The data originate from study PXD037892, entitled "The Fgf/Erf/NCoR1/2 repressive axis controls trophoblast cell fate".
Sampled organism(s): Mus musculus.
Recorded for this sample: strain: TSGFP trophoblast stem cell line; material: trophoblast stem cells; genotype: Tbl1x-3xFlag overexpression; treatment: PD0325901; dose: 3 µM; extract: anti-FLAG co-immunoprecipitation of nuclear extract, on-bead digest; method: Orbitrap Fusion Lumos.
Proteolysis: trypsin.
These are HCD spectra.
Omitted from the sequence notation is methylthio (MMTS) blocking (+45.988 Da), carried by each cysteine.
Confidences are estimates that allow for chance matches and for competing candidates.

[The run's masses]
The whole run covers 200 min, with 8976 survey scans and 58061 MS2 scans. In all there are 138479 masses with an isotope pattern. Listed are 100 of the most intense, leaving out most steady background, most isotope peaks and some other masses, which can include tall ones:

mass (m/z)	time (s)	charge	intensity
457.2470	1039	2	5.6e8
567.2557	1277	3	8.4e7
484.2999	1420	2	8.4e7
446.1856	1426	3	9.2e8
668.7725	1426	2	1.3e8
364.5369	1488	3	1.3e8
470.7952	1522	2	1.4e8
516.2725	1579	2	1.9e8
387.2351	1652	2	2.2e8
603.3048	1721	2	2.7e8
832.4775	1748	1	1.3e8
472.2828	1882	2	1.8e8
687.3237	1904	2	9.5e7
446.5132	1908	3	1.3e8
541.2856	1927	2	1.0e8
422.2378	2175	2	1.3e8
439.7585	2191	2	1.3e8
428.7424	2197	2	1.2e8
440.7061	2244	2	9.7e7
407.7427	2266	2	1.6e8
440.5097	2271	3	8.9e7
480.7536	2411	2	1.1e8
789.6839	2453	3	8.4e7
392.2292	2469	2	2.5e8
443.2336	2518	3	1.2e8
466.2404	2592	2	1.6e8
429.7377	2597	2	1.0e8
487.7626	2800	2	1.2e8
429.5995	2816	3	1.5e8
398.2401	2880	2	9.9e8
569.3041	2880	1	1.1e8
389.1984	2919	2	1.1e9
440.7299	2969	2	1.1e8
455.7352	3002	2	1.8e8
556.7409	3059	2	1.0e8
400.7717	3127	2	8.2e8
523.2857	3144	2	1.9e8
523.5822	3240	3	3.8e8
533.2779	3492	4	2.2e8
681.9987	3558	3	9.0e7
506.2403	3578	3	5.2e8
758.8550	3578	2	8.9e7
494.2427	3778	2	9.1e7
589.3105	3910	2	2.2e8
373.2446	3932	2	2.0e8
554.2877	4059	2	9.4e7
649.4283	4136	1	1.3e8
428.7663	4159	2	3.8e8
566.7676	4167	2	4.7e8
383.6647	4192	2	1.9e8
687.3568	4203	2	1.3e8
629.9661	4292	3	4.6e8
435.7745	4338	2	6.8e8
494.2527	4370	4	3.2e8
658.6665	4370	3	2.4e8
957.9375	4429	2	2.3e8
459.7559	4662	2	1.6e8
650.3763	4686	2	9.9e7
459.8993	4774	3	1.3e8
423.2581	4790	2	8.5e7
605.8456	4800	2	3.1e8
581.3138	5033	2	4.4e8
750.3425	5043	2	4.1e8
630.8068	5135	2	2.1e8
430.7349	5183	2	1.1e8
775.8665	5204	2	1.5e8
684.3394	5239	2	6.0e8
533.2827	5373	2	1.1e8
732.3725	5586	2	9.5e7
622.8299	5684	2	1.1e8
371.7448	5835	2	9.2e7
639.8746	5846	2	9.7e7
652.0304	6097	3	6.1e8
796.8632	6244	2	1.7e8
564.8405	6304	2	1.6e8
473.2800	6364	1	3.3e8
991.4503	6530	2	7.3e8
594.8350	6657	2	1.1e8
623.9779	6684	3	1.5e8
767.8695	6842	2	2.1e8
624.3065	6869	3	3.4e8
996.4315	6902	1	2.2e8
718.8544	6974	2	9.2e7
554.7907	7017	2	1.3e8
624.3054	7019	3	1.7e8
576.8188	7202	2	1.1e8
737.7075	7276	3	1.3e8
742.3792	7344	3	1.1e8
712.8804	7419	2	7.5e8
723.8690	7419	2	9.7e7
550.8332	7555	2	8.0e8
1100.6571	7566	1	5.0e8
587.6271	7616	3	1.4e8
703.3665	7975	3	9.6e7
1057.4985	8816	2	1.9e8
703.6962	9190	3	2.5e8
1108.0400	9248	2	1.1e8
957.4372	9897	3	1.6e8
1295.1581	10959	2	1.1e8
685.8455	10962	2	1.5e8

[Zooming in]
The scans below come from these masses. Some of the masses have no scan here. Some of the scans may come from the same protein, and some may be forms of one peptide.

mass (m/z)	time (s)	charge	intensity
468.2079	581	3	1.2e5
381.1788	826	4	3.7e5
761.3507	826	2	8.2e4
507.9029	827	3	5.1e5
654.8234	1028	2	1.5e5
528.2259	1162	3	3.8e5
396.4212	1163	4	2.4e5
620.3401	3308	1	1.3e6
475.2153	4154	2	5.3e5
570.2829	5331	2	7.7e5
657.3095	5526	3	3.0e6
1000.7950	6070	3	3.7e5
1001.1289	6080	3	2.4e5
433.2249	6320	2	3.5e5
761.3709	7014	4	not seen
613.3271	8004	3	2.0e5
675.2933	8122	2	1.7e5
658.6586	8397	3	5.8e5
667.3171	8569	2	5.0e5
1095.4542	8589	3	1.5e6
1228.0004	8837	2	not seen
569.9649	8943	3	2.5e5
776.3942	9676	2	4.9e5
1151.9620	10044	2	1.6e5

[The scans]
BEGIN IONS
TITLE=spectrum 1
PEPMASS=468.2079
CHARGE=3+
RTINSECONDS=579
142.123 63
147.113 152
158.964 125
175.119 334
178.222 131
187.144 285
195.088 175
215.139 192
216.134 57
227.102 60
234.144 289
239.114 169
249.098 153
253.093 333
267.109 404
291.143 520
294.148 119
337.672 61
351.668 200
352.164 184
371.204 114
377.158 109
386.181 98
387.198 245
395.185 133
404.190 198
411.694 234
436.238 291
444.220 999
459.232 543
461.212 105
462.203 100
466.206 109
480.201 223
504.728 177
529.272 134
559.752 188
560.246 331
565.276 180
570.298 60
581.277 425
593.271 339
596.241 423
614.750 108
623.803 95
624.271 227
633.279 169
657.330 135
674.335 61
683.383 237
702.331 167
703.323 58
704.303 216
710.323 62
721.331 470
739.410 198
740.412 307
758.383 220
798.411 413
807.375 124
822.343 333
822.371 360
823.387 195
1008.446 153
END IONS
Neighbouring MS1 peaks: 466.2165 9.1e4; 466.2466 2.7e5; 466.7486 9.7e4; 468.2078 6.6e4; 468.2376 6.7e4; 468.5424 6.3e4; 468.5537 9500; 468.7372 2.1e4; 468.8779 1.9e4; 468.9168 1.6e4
Annotated peaks:
ion	m/z
y1	175.12
y3	387.20
y4	444.22
y5	581.28
y5^2	291.14
y6	710.32
y7	807.38
y7^2	404.19
y9^2	461.21
y10	1008.45
y10^2	504.73
y12^2	633.28
b2	267.11
b6	596.24
b8	822.34
b9^2	480.20
b12^2	614.75
y7-H2O^2	395.19
y11-H2O^2	559.75
y11-NH3^2	560.25
y12-H2O^2	624.27
b2-H2O	249.10
b3-H2O	377.16
a2	239.11
p-H2O^3	462.20
internal HG	195.09
internal PE	227.10
Sequence: HEQSGGPEHGPDR (prob. 99%)
Protein: pre-mRNA 3' end processing protein WDR33 (Wdr33, Q8K4P0)

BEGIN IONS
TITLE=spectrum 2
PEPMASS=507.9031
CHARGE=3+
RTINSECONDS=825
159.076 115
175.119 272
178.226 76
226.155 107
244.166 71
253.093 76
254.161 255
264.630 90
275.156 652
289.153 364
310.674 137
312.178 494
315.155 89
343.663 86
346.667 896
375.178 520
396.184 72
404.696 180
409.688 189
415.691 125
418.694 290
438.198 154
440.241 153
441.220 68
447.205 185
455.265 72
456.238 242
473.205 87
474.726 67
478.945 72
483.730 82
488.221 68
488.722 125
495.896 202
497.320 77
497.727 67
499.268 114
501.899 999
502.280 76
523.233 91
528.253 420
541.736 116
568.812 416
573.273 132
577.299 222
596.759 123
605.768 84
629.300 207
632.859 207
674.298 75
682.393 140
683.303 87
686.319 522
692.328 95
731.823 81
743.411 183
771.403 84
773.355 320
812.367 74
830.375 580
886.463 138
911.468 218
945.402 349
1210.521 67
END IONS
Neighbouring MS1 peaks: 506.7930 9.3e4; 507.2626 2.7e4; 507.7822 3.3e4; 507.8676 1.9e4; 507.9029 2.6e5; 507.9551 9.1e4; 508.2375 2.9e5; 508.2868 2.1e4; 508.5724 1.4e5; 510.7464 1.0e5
Annotated peaks:
ion	m/z
y1	175.12
y2	312.18
y3	441.22
y4	528.25
y4^2	264.63
y5	629.30
y5^2	315.16
y6	686.32
y6^2	343.66
y7	773.36
y8	830.38
y8^2	415.69
y9	945.40
y9^2	473.21
y10^2	541.74
y12^2	683.30
b2	254.16
b3	440.24
b4	577.30
b4^2	289.15
b5	692.33
b5^2	346.67
b6^2	375.18
b7^2	418.69
b8^2	447.21
b9^2	497.73
b11	1210.52
b11^2	605.77
b12^2	674.30
y8-H2O	812.37
b7-H2O^2	409.69
b8-H2O^2	438.20
b9-H2O^2	488.72
b11-H2O^2	596.76
p-H2O^3	501.90
internal GT	159.08
internal HD	253.09
Sequence: RPWHDGSGTSEHR (prob. 99%)
Protein: pre-mRNA 3' end processing protein WDR33 (Wdr33, Q8K4P0)

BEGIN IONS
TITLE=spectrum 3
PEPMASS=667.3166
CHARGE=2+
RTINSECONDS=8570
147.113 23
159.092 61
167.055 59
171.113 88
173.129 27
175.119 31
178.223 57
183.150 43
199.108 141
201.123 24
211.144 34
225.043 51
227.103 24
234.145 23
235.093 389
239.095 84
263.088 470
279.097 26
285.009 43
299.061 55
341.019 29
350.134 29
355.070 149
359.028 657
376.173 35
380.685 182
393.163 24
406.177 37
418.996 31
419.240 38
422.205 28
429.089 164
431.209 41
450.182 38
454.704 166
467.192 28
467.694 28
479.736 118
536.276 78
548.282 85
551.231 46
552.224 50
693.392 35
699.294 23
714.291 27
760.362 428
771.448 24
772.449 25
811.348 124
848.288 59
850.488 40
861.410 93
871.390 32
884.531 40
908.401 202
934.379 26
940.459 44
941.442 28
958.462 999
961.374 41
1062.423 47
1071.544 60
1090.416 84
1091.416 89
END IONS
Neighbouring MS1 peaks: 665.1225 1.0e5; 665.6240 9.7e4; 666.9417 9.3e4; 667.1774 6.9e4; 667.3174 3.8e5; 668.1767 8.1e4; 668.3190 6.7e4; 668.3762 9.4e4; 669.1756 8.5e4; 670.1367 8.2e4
Annotated peaks:
ion	m/z
y1	175.12
y3	419.24
y4	548.28
y6	760.36
y6^2	380.69
y7	861.41
y7^2	431.21
y8	958.46
y8^2	479.74
y9	1071.54
y9^2	536.28
b2	263.09
b3	376.17
y7-H2O^2	422.21
y8-H2O	940.46
y8-NH3	941.44
a2	235.09
internal PT-CO	171.11
internal LP-CO	183.15
internal PT	199.11
internal LP	211.14
Sequence: CLLPTPDEFPR (prob. 99%)
Protein: pre-mRNA 3' end processing protein WDR33 (Wdr33, Q8K4P0)

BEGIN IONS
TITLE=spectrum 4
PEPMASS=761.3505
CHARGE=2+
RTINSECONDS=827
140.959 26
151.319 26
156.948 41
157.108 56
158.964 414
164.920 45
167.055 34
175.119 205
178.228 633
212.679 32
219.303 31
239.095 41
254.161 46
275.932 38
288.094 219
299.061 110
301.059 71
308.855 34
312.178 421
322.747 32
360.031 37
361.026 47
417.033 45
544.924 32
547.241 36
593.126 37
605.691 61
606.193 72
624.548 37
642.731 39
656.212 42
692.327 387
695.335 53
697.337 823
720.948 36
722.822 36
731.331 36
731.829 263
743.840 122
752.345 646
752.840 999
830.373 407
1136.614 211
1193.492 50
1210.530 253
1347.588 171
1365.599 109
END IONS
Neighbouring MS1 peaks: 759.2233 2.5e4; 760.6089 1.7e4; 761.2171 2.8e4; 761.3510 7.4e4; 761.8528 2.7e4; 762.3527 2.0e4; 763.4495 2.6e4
The same neutral mass as scan 2, at another charge and at about the same time. The peaks in common include scan 2's b2, b5, b11, y1, y2 and y8.
Annotated peaks:
ion	m/z
y1	175.12
y2	312.18
y8	830.37
y12	1365.60
b2	254.16
b5	692.33
b11	1210.53
b12	1347.59
y1-H2O	157.11
b6-H2O	731.33
b11-NH3	1193.49
p-H2O^2	752.35
p-NH3^2	752.84
Sequence: RPWHDGSGTSEHR (prob. 90%)
Protein: pre-mRNA 3' end processing protein WDR33 (Wdr33, Q8K4P0)

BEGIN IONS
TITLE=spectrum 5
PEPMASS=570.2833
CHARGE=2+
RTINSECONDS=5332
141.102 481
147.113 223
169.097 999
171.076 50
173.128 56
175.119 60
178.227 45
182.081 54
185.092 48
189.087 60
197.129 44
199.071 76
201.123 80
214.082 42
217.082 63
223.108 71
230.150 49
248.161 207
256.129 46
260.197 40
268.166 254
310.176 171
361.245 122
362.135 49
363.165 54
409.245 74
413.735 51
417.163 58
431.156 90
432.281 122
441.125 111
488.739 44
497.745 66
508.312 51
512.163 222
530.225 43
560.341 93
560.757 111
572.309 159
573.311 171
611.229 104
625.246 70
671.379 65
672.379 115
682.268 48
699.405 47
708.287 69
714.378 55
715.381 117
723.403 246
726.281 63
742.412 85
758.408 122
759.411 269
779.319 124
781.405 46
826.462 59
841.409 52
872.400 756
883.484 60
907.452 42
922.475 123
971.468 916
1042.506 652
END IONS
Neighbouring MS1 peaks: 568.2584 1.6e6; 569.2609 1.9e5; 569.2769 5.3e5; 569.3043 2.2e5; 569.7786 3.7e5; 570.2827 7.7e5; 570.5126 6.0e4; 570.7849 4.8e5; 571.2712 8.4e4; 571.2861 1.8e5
Annotated peaks:
ion	m/z
y1	147.11
y2	248.16
y3	361.25
y4	432.28
y5	560.34
y6	723.40
y7	872.40
y8	971.47
y9	1042.51
b2	169.10
b3	268.17
b4	417.16
b6	708.29
b7	779.32
y2-H2O	230.15
a2	141.10
internal YQA	363.17
internal CYQ	441.13
internal CYQA	512.16
Sequence: PAVCYQAITK (prob. 99%)
Protein: Cytokine-like nuclear factor N-PAC (Glyr1, Q922P9)

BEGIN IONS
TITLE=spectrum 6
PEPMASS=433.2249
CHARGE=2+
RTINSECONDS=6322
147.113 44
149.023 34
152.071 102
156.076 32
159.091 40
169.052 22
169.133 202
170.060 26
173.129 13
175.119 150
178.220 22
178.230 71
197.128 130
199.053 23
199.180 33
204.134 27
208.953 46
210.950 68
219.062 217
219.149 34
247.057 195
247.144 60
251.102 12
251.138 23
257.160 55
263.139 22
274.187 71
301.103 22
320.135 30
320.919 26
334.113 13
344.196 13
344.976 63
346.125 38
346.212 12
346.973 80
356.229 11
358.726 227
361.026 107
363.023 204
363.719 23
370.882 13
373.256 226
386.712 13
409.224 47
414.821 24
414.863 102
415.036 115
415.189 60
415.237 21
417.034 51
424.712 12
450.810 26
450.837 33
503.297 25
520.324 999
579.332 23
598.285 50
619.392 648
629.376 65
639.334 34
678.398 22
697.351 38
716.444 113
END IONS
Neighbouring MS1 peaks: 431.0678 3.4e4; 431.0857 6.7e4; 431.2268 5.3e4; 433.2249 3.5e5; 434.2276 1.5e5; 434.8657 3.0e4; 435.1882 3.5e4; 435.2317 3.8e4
Annotated peaks:
ion	m/z
y1	175.12
y2	274.19
y3	373.26
y4	520.32
y5	619.39
y6	716.44
y6^2	358.73
b2	247.06
b3	346.13
y2-NH3	257.16
y3-NH3	356.23
y4-NH3	503.30
a2	219.06
p-NH3^2	424.71
internal PV-CO	169.13
internal PV	197.13
internal VF-CO	219.15
internal VF	247.14
internal PVF	344.20
internal VFV	346.21
Sequence: CPVFVVR (prob. 99%)
Protein: pre-mRNA 3' end processing protein WDR33 (Wdr33, Q8K4P0)

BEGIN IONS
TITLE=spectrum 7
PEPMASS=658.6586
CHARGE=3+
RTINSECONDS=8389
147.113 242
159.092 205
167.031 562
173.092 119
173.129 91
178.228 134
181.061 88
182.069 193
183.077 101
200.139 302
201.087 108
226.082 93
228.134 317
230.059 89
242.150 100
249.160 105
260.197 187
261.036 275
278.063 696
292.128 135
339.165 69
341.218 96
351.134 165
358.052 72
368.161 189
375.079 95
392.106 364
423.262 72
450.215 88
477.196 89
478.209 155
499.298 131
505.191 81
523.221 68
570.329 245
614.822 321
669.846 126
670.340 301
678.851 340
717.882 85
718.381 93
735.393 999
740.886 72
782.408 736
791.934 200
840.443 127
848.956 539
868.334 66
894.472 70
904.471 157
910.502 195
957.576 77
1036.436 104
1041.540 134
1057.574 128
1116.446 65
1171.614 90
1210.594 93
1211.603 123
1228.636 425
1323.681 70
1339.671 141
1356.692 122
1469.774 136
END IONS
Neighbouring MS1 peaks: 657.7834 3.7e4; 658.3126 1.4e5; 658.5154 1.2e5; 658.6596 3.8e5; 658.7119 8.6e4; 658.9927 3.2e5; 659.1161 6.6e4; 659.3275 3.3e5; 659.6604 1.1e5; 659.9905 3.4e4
Annotated peaks:
ion	m/z
y1	147.11
y2	260.20
y3	423.26
y4	570.33
y6	782.41
y7	910.50
y8	1057.57
y9	1171.61
y10	1228.64
y10^2	614.82
y11	1356.69
y11^2	678.85
y12	1469.77
y12^2	735.39
y13^2	791.93
y14^2	848.96
b2	278.06
b3	392.11
b4	505.19
y10-NH3	1211.60
y11-NH3	1339.67
y11-H2O^2	669.85
y11-NH3^2	670.34
y14-NH3^2	840.44
y15-NH3^2	904.47
b2-NH3	261.04
b3-NH3	375.08
a4	477.20
internal NI-CO	200.14
internal NI	228.13
internal LQ	242.15
internal NIL	341.22
internal PDFY	523.22
Sequence: CQNILQGNFKPDFYLK (prob. 99%)
Protein: Cytokine-like nuclear factor N-PAC (Glyr1, Q922P9)

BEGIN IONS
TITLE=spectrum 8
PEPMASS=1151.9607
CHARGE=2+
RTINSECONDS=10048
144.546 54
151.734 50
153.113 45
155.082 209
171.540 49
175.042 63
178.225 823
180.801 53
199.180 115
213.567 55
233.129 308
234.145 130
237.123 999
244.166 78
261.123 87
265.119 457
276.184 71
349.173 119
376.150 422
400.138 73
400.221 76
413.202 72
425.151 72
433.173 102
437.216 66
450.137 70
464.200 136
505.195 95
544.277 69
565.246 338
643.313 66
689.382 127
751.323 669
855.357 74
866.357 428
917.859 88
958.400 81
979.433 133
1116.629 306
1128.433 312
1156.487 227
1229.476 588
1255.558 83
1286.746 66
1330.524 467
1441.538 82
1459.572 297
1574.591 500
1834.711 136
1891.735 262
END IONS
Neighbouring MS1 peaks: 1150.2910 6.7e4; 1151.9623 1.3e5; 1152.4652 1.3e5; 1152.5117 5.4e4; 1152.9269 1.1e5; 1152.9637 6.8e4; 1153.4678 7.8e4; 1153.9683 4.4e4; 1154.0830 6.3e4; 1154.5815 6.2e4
Annotated peaks:
ion	m/z
y2	234.15
y3	349.17
y4	464.20
y5	565.25
y6	751.32
y7	866.36
y8	979.43
y9	1128.43
y10	1229.48
y11	1330.52
y12	1459.57
y13	1574.59
y15	1834.71
y15^2	917.86
y16	1891.74
b2	265.12
a2	237.12
internal GP	155.08
internal PY-CO	233.13
internal PY	261.12
internal PYD	376.15
internal GPYD	433.17
internal PYDE	505.20
Sequence: TYFGPYDETTCIDWTDDSK (prob. 99%)
Protein: Periodic tryptophan protein 2 homolog (Pwp2, Q8BU03)

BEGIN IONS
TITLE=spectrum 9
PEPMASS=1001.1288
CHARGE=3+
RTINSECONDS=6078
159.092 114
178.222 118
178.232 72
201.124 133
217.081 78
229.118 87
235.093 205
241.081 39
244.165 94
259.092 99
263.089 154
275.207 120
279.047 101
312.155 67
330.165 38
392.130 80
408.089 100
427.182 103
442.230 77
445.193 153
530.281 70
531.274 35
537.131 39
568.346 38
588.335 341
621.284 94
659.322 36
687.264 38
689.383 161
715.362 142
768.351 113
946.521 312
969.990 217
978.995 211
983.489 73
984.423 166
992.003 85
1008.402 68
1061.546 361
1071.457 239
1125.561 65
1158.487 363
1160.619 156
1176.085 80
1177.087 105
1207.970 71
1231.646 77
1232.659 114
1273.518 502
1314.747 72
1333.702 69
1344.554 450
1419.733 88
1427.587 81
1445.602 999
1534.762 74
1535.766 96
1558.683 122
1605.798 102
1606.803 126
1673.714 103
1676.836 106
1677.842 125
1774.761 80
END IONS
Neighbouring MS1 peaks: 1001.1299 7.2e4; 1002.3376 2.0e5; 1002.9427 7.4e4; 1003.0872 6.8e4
Annotated peaks:
ion	m/z
y2	275.21
y5	588.34
y6	689.38
y9	946.52
y10	1061.55
y10^2	531.27
y11	1160.62
y12	1231.65
y14	1419.73
y15	1534.76
y16	1605.80
y17	1676.84
y23^2	1125.56
y24^2	1176.09
b2	263.09
b3	392.13
a2	235.09
internal CEE	408.09
internal PTDK	442.23
internal CEEE	537.13
y12 13C	1232.66
y15 13C	1535.77
y16 13C	1606.80
y17 13C	1677.84
Sequence: ICEEETGSTSIQAADSTAVN(deam)GSITPTDKK as its M+1 isotope (prob. 85%)
Protein: Cytokine-like nuclear factor N-PAC (Glyr1, Q922P9)

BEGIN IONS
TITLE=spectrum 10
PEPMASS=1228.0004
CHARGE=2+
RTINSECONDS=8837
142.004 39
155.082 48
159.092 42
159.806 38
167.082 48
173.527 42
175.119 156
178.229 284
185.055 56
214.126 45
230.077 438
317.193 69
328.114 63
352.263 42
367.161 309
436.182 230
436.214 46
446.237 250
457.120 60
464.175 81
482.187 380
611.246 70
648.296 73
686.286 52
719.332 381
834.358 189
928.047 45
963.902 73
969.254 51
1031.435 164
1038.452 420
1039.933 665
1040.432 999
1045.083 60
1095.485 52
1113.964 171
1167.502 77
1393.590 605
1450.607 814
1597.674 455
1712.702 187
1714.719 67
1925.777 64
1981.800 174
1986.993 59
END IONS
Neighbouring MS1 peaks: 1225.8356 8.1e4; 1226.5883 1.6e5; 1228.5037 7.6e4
Annotated peaks:
ion	m/z
y1	175.12
y3	317.19
y4	446.24
y6	648.30
y7	719.33
y8	834.36
y10	1038.45
y13	1393.59
y14	1450.61
y15	1597.67
y16	1712.70
y19	1981.80
y20^2	1039.93
b2	230.08
b6-NH3	611.25
internal PG	155.08
internal PDD	328.11
internal PGPD	367.16
internal PGPDD	482.19
y20^2 13C	1040.43
Sequence: DNFPGPDDFGPEEGFDASDEAAR (prob. 99%)
Protein: pre-mRNA 3' end processing protein WDR33 (Wdr33, Q8K4P0)

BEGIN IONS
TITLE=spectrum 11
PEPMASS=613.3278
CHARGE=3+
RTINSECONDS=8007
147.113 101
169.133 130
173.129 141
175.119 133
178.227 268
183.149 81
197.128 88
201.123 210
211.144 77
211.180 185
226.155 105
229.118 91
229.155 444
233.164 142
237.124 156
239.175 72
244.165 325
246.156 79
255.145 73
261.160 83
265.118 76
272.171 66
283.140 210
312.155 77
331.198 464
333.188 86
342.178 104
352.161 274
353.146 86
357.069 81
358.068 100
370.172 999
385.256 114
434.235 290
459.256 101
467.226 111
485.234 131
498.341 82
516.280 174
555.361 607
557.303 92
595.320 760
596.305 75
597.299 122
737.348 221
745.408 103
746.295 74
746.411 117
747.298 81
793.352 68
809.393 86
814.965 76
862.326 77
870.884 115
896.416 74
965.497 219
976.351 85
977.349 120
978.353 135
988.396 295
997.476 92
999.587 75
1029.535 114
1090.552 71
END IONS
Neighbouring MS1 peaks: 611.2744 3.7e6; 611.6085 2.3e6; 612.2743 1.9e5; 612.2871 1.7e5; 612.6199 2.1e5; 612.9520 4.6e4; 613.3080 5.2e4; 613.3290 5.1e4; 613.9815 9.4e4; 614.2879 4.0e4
Annotated peaks: none made
Sequence: no peptide assigned

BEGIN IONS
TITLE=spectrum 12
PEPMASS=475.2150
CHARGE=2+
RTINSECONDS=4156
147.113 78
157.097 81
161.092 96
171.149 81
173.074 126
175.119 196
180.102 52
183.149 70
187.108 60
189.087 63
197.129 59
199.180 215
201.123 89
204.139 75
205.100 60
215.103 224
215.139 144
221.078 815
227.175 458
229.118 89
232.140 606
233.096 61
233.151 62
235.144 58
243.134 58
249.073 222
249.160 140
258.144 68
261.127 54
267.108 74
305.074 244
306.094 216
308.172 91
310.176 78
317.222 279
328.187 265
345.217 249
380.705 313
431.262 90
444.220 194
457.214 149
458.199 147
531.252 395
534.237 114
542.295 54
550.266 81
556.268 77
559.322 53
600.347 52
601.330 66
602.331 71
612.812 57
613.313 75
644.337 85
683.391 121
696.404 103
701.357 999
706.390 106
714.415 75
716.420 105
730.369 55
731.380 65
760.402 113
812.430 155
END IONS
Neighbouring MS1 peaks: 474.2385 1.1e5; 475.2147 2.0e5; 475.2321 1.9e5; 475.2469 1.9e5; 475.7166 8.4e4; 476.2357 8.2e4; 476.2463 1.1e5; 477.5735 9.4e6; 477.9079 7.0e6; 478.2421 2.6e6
Annotated peaks:
ion	m/z
y1	175.12
y2	232.14
y4	444.22
y5	531.25
y6	644.34
y7	701.36
b2	249.07
b3	306.09
a2	221.08
internal GLS	258.14
Sequence: CVGLSPDGR (prob. 99%)
Protein: Periodic tryptophan protein 2 homolog (Pwp2, Q8BU03)

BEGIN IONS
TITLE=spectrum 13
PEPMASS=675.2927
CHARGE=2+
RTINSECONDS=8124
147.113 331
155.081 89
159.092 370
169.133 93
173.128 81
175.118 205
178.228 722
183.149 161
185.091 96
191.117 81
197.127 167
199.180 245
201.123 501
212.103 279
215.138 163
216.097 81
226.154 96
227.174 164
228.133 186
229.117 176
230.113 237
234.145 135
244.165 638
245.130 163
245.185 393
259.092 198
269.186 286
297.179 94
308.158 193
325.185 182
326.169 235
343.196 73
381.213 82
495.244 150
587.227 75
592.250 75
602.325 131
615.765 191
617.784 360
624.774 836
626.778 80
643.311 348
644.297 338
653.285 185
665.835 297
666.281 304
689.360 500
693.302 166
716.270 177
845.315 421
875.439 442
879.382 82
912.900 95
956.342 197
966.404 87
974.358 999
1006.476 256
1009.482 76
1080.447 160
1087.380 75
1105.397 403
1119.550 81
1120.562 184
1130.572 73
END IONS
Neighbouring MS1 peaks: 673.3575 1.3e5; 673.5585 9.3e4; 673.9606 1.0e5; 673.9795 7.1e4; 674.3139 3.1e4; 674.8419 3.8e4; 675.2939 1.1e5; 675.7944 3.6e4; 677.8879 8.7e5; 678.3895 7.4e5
Annotated peaks:
ion	m/z
y2	245.19
b6	587.23
b7	716.27
b8	845.32
b9	974.36
b10	1105.40
y2-H2O	227.17
b9-H2O	956.34
b10-H2O	1087.38
p-H2O^2	666.28
Sequence: AAGEEEEEEMLI (prob. 90%)
Protein: Periodic tryptophan protein 2 homolog (Pwp2, Q8BU03)

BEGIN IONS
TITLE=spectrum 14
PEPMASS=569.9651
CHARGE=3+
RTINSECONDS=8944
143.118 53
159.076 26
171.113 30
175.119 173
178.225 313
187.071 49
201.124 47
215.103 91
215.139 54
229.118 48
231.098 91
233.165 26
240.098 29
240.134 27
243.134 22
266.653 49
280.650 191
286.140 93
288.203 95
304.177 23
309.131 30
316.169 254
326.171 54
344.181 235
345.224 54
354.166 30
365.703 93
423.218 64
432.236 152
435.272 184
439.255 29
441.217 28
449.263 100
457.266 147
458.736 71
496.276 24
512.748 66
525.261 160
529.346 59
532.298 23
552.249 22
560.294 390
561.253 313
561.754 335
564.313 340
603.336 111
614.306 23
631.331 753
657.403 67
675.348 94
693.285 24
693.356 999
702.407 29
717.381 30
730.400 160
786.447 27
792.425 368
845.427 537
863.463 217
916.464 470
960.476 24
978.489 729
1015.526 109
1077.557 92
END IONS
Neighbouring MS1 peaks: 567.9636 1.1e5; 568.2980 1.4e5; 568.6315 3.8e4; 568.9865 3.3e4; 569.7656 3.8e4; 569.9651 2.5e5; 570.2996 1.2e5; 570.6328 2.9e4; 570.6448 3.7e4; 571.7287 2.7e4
Annotated peaks:
ion	m/z
y1	175.12
y2	288.20
y3	435.27
y4	564.31
y5	693.36
y6	792.43
y7	863.46
y8	978.49
y9	1077.56
b2	304.18
b3	432.24
b4	560.29
b4^2	280.65
b5	631.33
b5^2	316.17
b6	730.40
b6^2	365.70
b7	845.43
b7^2	423.22
b8	916.46
b8^2	458.74
b9	1015.53
y5-H2O	675.35
y8-H2O	960.48
b5-NH3	614.31
a4	532.30
a5	603.34
a6	702.41
internal AV-CO	143.12
internal DA-CO	159.08
internal AV	171.11
internal DA	187.07
internal VE-CO	201.12
internal VD	215.10
internal VE	229.12
internal AVD	286.14
Sequence: RFQQAVDAVEEFLR (prob. 99%)
Protein: Cytokine-like nuclear factor N-PAC (Glyr1, Q922P9)

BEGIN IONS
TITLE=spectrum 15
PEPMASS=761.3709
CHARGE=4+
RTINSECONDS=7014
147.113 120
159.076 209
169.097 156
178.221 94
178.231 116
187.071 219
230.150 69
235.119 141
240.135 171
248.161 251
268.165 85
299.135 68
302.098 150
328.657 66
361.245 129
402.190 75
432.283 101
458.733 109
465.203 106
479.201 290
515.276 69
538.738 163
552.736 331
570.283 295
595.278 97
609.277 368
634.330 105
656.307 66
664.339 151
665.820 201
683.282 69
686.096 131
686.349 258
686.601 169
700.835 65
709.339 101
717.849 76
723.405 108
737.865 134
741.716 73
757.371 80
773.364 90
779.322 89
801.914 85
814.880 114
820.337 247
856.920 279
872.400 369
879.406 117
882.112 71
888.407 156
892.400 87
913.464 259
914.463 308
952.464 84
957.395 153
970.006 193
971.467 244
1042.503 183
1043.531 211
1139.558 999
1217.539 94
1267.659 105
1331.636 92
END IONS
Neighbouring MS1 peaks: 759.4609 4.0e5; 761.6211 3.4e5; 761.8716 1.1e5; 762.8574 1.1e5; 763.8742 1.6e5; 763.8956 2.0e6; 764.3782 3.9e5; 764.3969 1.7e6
Compared with scan 5, the neutral mass is about 1902.90 Da heavier. Shared peaks include that scan's y1, y2, y3, y4, y6, y7, y8 and y9.
Annotated peaks:
ion	m/z
y1	147.11
y2	248.16
y3	361.25
y4	432.28
y6	723.41
y7	872.40
y8	971.47
y9	1042.50
y10	1139.56
y10^2	570.28
y11	1267.66
y11^2	634.33
y15^2	856.92
y16^2	913.46
y17^2	970.01
y18^2	1043.53
y19^3	741.72
y22^3	882.11
y23^3	914.46
y23^4	686.10
b2	187.07
b3	302.10
b6	683.28
b7	820.34
b8	957.40
b8^2	479.20
b9^2	552.74
b10	1217.54
b10^2	609.28
b11^2	665.82
b12^2	709.34
b13^2	773.36
b15^2	888.41
b16^2	952.46
y2-H2O	230.15
b14-H2O^2	814.88
b15-H2O^2	879.41
a2	159.08
internal PA	169.10
internal PH	235.12
internal PAV	268.17
internal PHFHH	656.31
y23^4 13C	686.35
y23^4 13C2	686.60
Sequence: DADPHFHHFLLSQTEKPAVCYQAITK (prob. 99%)
Protein: Cytokine-like nuclear factor N-PAC (Glyr1, Q922P9)

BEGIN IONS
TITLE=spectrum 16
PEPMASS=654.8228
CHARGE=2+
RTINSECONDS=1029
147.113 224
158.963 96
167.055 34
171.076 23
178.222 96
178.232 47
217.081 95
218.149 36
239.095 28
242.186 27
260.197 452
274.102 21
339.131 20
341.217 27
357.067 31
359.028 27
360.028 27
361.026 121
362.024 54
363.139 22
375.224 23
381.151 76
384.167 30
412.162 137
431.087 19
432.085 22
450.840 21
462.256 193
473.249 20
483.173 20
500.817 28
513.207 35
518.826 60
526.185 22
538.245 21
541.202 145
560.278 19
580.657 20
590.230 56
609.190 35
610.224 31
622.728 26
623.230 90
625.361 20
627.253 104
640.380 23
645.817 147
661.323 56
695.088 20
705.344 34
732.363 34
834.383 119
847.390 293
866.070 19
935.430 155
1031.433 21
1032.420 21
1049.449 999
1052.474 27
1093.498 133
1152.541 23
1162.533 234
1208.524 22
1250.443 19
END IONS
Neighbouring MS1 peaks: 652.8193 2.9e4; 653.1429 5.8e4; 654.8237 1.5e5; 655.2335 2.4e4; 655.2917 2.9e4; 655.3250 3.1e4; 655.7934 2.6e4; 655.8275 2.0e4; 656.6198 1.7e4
Annotated peaks:
ion	m/z
y1	147.11
y2	260.20
y3	375.22
y4	462.26
y11	1152.54
b4	473.25
b5	560.28
b6	661.32
b7	732.36
b8	847.39
b10	1049.45
b11	1162.53
y2-H2O	242.19
b10-H2O	1031.43
b10-NH3	1032.42
p-H2O^2	645.82
internal ADS	274.10
Sequence: RSQTSTADSDLK (prob. 99%)
Protein: MAP/microtubule affinity-regulating kinase 3 (Mark3, Q03141)

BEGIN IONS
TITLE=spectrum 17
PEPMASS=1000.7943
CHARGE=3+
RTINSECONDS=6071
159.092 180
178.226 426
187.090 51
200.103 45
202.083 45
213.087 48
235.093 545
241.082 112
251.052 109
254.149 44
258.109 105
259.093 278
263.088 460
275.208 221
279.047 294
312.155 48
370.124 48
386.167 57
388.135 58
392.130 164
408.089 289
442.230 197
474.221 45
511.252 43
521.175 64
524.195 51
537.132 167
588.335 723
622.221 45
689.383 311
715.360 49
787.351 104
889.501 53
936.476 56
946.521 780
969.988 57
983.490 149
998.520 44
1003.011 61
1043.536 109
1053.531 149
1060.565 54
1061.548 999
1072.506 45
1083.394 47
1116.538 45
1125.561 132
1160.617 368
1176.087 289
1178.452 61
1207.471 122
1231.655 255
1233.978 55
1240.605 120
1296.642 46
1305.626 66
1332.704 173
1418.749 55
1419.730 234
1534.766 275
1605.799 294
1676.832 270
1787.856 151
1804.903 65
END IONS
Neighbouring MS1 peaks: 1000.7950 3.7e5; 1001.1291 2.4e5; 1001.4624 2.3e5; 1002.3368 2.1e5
Annotated peaks:
ion	m/z
y2	275.21
y5	588.34
y6	689.38
y8	889.50
y9	946.52
y10	1061.55
y11	1160.62
y12	1231.66
y13	1332.70
y14	1419.73
y15	1534.77
y16	1605.80
y17	1676.83
y18	1804.90
y20^2	1003.01
y21^2	1053.53
y23^2	1125.56
y24^2	1176.09
y25^2	1240.61
b2	263.09
b3	392.13
b4	521.18
b10	1083.39
y10-H2O	1043.54
y18-NH3	1787.86
a2	235.09
internal QA	200.10
internal EE-H2O	241.08
internal CE-CO	251.05
internal AAD	258.11
internal EE	259.09
internal CE	279.05
internal EEE-H2O	370.12
internal QAAD	386.17
internal EEE	388.14
internal CEE	408.09
internal PTDK	442.23
internal CEEE	537.13
Sequence: ICEEETGSTSIQAADSTAVN(deam)GSITPTDKK (prob. 98%)
Protein: Cytokine-like nuclear factor N-PAC (Glyr1, Q922P9)

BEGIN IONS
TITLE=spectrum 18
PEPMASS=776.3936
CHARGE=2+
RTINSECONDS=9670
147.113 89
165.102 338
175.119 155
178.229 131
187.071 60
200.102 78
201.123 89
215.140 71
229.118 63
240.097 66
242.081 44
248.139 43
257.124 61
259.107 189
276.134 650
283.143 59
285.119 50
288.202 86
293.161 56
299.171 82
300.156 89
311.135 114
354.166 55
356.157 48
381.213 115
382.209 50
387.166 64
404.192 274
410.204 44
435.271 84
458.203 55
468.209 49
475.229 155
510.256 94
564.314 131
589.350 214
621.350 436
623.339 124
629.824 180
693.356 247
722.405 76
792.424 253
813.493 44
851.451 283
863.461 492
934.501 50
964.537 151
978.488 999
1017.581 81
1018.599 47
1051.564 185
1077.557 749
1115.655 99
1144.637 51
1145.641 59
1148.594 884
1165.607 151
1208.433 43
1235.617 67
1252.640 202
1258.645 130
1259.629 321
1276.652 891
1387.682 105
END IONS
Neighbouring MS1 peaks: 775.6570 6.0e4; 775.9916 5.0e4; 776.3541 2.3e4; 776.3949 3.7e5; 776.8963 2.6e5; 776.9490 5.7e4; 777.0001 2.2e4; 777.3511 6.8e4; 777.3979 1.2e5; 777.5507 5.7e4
Compared with scan 14, this peptide measures about 156.10 Da lighter. Shared peaks include that scan's y2, y3, y4, y5, y6, y7, y8 and y9. Shifted by that mass: scan 14's b3 to 276.13 (b2 here), b4 to 404.19 (b3 here), b5 to 475.23 (b4 here).
Annotated peaks:
ion	m/z
y1	175.12
y2	288.20
y3	435.27
y4	564.31
y5	693.36
y6	792.42
y7	863.46
y8	978.49
y9	1077.56
y10	1148.59
y11	1276.65
b2	276.13
b3	404.19
b4	475.23
y11-H2O	1258.65
y11-NH3	1259.63
y11-H2O^2	629.82
y12-NH3	1387.68
b2-NH3	259.11
b3-NH3	387.17
b4-NH3	458.20
a2	248.14
internal DA	187.07
internal QA	200.10
internal VE-CO	201.12
internal VE	229.12
internal QQ	257.12
internal QAV	299.17
internal AVE	300.16
Sequence: FQQAVDAVEEFLR (prob. 99%)
Protein: Cytokine-like nuclear factor N-PAC (Glyr1, Q922P9)

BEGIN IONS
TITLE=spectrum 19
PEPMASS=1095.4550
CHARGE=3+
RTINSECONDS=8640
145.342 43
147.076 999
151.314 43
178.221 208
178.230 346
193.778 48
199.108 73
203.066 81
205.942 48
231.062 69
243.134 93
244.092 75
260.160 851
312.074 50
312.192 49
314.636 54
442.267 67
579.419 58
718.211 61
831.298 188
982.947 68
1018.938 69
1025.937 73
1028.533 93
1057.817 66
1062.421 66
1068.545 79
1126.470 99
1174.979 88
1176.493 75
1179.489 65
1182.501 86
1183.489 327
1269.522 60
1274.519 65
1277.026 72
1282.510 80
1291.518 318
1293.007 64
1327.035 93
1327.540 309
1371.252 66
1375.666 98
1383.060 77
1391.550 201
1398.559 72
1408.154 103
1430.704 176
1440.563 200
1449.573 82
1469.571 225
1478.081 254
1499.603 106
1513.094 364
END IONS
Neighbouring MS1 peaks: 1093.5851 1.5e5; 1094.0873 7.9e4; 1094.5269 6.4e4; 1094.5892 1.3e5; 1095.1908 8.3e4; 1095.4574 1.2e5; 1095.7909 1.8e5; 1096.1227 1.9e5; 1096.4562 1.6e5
Annotated peaks:
ion	m/z
y1	147.08
y2	260.16
b2	231.06
b7	718.21
b8	831.30
b11	1182.50
b12	1269.52
b13	1398.56
b21^2	1183.49
b23^2	1291.52
b24^2	1327.04
b25^2	1391.55
b28^2	1513.09
y2-NH3	243.13
b21-NH3^2	1174.98
b23-H2O^2	1282.51
b25-NH3^2	1383.06
b26-NH3^2	1440.56
a2	203.07
internal QD	244.09
Sequence: DDGDEEGLLTHSEEELEHSQDTDAEDGALQ (prob. 90%)
Protein: RNA-binding protein Raly (Raly, Q64012)

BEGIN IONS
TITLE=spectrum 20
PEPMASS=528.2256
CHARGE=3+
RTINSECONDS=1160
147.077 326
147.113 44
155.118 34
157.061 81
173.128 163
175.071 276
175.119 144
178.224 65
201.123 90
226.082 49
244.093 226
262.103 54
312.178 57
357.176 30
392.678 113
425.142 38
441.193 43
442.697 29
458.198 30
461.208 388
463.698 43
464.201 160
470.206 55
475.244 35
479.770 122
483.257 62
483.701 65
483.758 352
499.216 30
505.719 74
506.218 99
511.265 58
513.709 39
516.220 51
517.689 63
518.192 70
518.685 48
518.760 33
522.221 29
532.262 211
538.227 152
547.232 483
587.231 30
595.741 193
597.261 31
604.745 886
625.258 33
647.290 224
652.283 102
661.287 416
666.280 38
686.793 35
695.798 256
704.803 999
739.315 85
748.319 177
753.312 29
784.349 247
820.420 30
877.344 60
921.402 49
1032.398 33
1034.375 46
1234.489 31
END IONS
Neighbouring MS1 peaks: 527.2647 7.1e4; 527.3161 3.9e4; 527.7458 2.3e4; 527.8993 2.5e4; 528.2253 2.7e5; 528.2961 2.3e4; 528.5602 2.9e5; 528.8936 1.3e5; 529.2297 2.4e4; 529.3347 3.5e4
Annotated peaks:
ion	m/z
y1	175.12
y2	312.18
y3	475.24
y4	532.26
y5	647.29
y6	784.35
y6^2	392.68
y7	921.40
y7^2	461.21
y10^2	604.75
y11^2	661.29
y11^3	441.19
y12^2	704.80
y12^3	470.21
y13^2	748.32
y13^3	499.22
b2	175.07
b3	262.10
b6	547.23
y9-H2O^2	538.23
y10-H2O^2	595.74
y11-H2O^2	652.28
y12-H2O^2	695.80
y13-H2O^2	739.32
b2-H2O	157.06
b3-H2O	244.09
b4-H2O	357.18
a2	147.08
p-H2O^3	522.22
internal SL-CO	173.13
internal SL	201.12
internal DGDH	425.14
Sequence: SSSLDGDHHDGYHR (prob. 99%)
Protein: pre-mRNA 3' end processing protein WDR33 (Wdr33, Q8K4P0)

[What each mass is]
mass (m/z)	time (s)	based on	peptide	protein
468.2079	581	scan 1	HEQSGGPEHGPDR	Wdr33
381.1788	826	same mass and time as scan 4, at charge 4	RPWHDGSGTSEHR	Wdr33
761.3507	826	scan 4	RPWHDGSGTSEHR	Wdr33
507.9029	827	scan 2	RPWHDGSGTSEHR	Wdr33
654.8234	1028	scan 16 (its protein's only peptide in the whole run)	RSQTSTADSDLK	Mark3 (rests on one peptide)
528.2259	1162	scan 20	SSSLDGDHHDGYHR	Wdr33
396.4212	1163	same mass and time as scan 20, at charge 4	SSSLDGDHHDGYHR	Wdr33
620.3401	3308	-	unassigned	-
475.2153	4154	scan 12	CVGLSPDGR	Pwp2
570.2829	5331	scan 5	PAVCYQAITK	Glyr1
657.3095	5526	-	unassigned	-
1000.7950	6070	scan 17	ICEEETGSTSIQAADSTAVN(deam)GSITPTDKK	Glyr1
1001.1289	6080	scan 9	ICEEETGSTSIQAADSTAVN(deam)GSITPTDKK as its M+1 isotope	Glyr1
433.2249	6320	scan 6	CPVFVVR	Wdr33
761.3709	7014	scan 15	DADPHFHHFLLSQTEKPAVCYQAITK	Glyr1
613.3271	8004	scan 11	unassigned	-
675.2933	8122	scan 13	AAGEEEEEEMLI	Pwp2
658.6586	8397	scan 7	CQNILQGNFKPDFYLK	Glyr1
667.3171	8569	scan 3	CLLPTPDEFPR	Wdr33
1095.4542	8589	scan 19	DDGDEEGLLTHSEEELEHSQDTDAEDGALQ	Raly
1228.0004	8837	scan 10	DNFPGPDDFGPEEGFDASDEAAR	Wdr33
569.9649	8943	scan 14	RFQQAVDAVEEFLR	Glyr1
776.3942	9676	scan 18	FQQAVDAVEEFLR	Glyr1
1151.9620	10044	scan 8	TYFGPYDETTCIDWTDDSK	Pwp2

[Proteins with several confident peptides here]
- Scans 1, 2, 3, 4, 6, 10 and 20: 6 peptides of pre-mRNA 3' end processing protein WDR33 (Wdr33, Q8K4P0). These scans cover residues 120-126, 969-981, 1115-1137, 1156-1166, 1227-1239 and 1271-1284 of its 1330 residues.
- Scans 5, 7, 9, 14, 15, 17 and 18: 6 peptides of Cytokine-like nuclear factor N-PAC (Glyr1, Q922P9). These scans cover residues 78-91, 211-236, 240-268 and 479-494 of its 546 residues.
- Scans 8, 12 and 13: 3 peptides of Periodic tryptophan protein 2 homolog (Pwp2, Q8BU03). These scans cover residues 60-68, 139-157 and 908-919 of its 919 residues.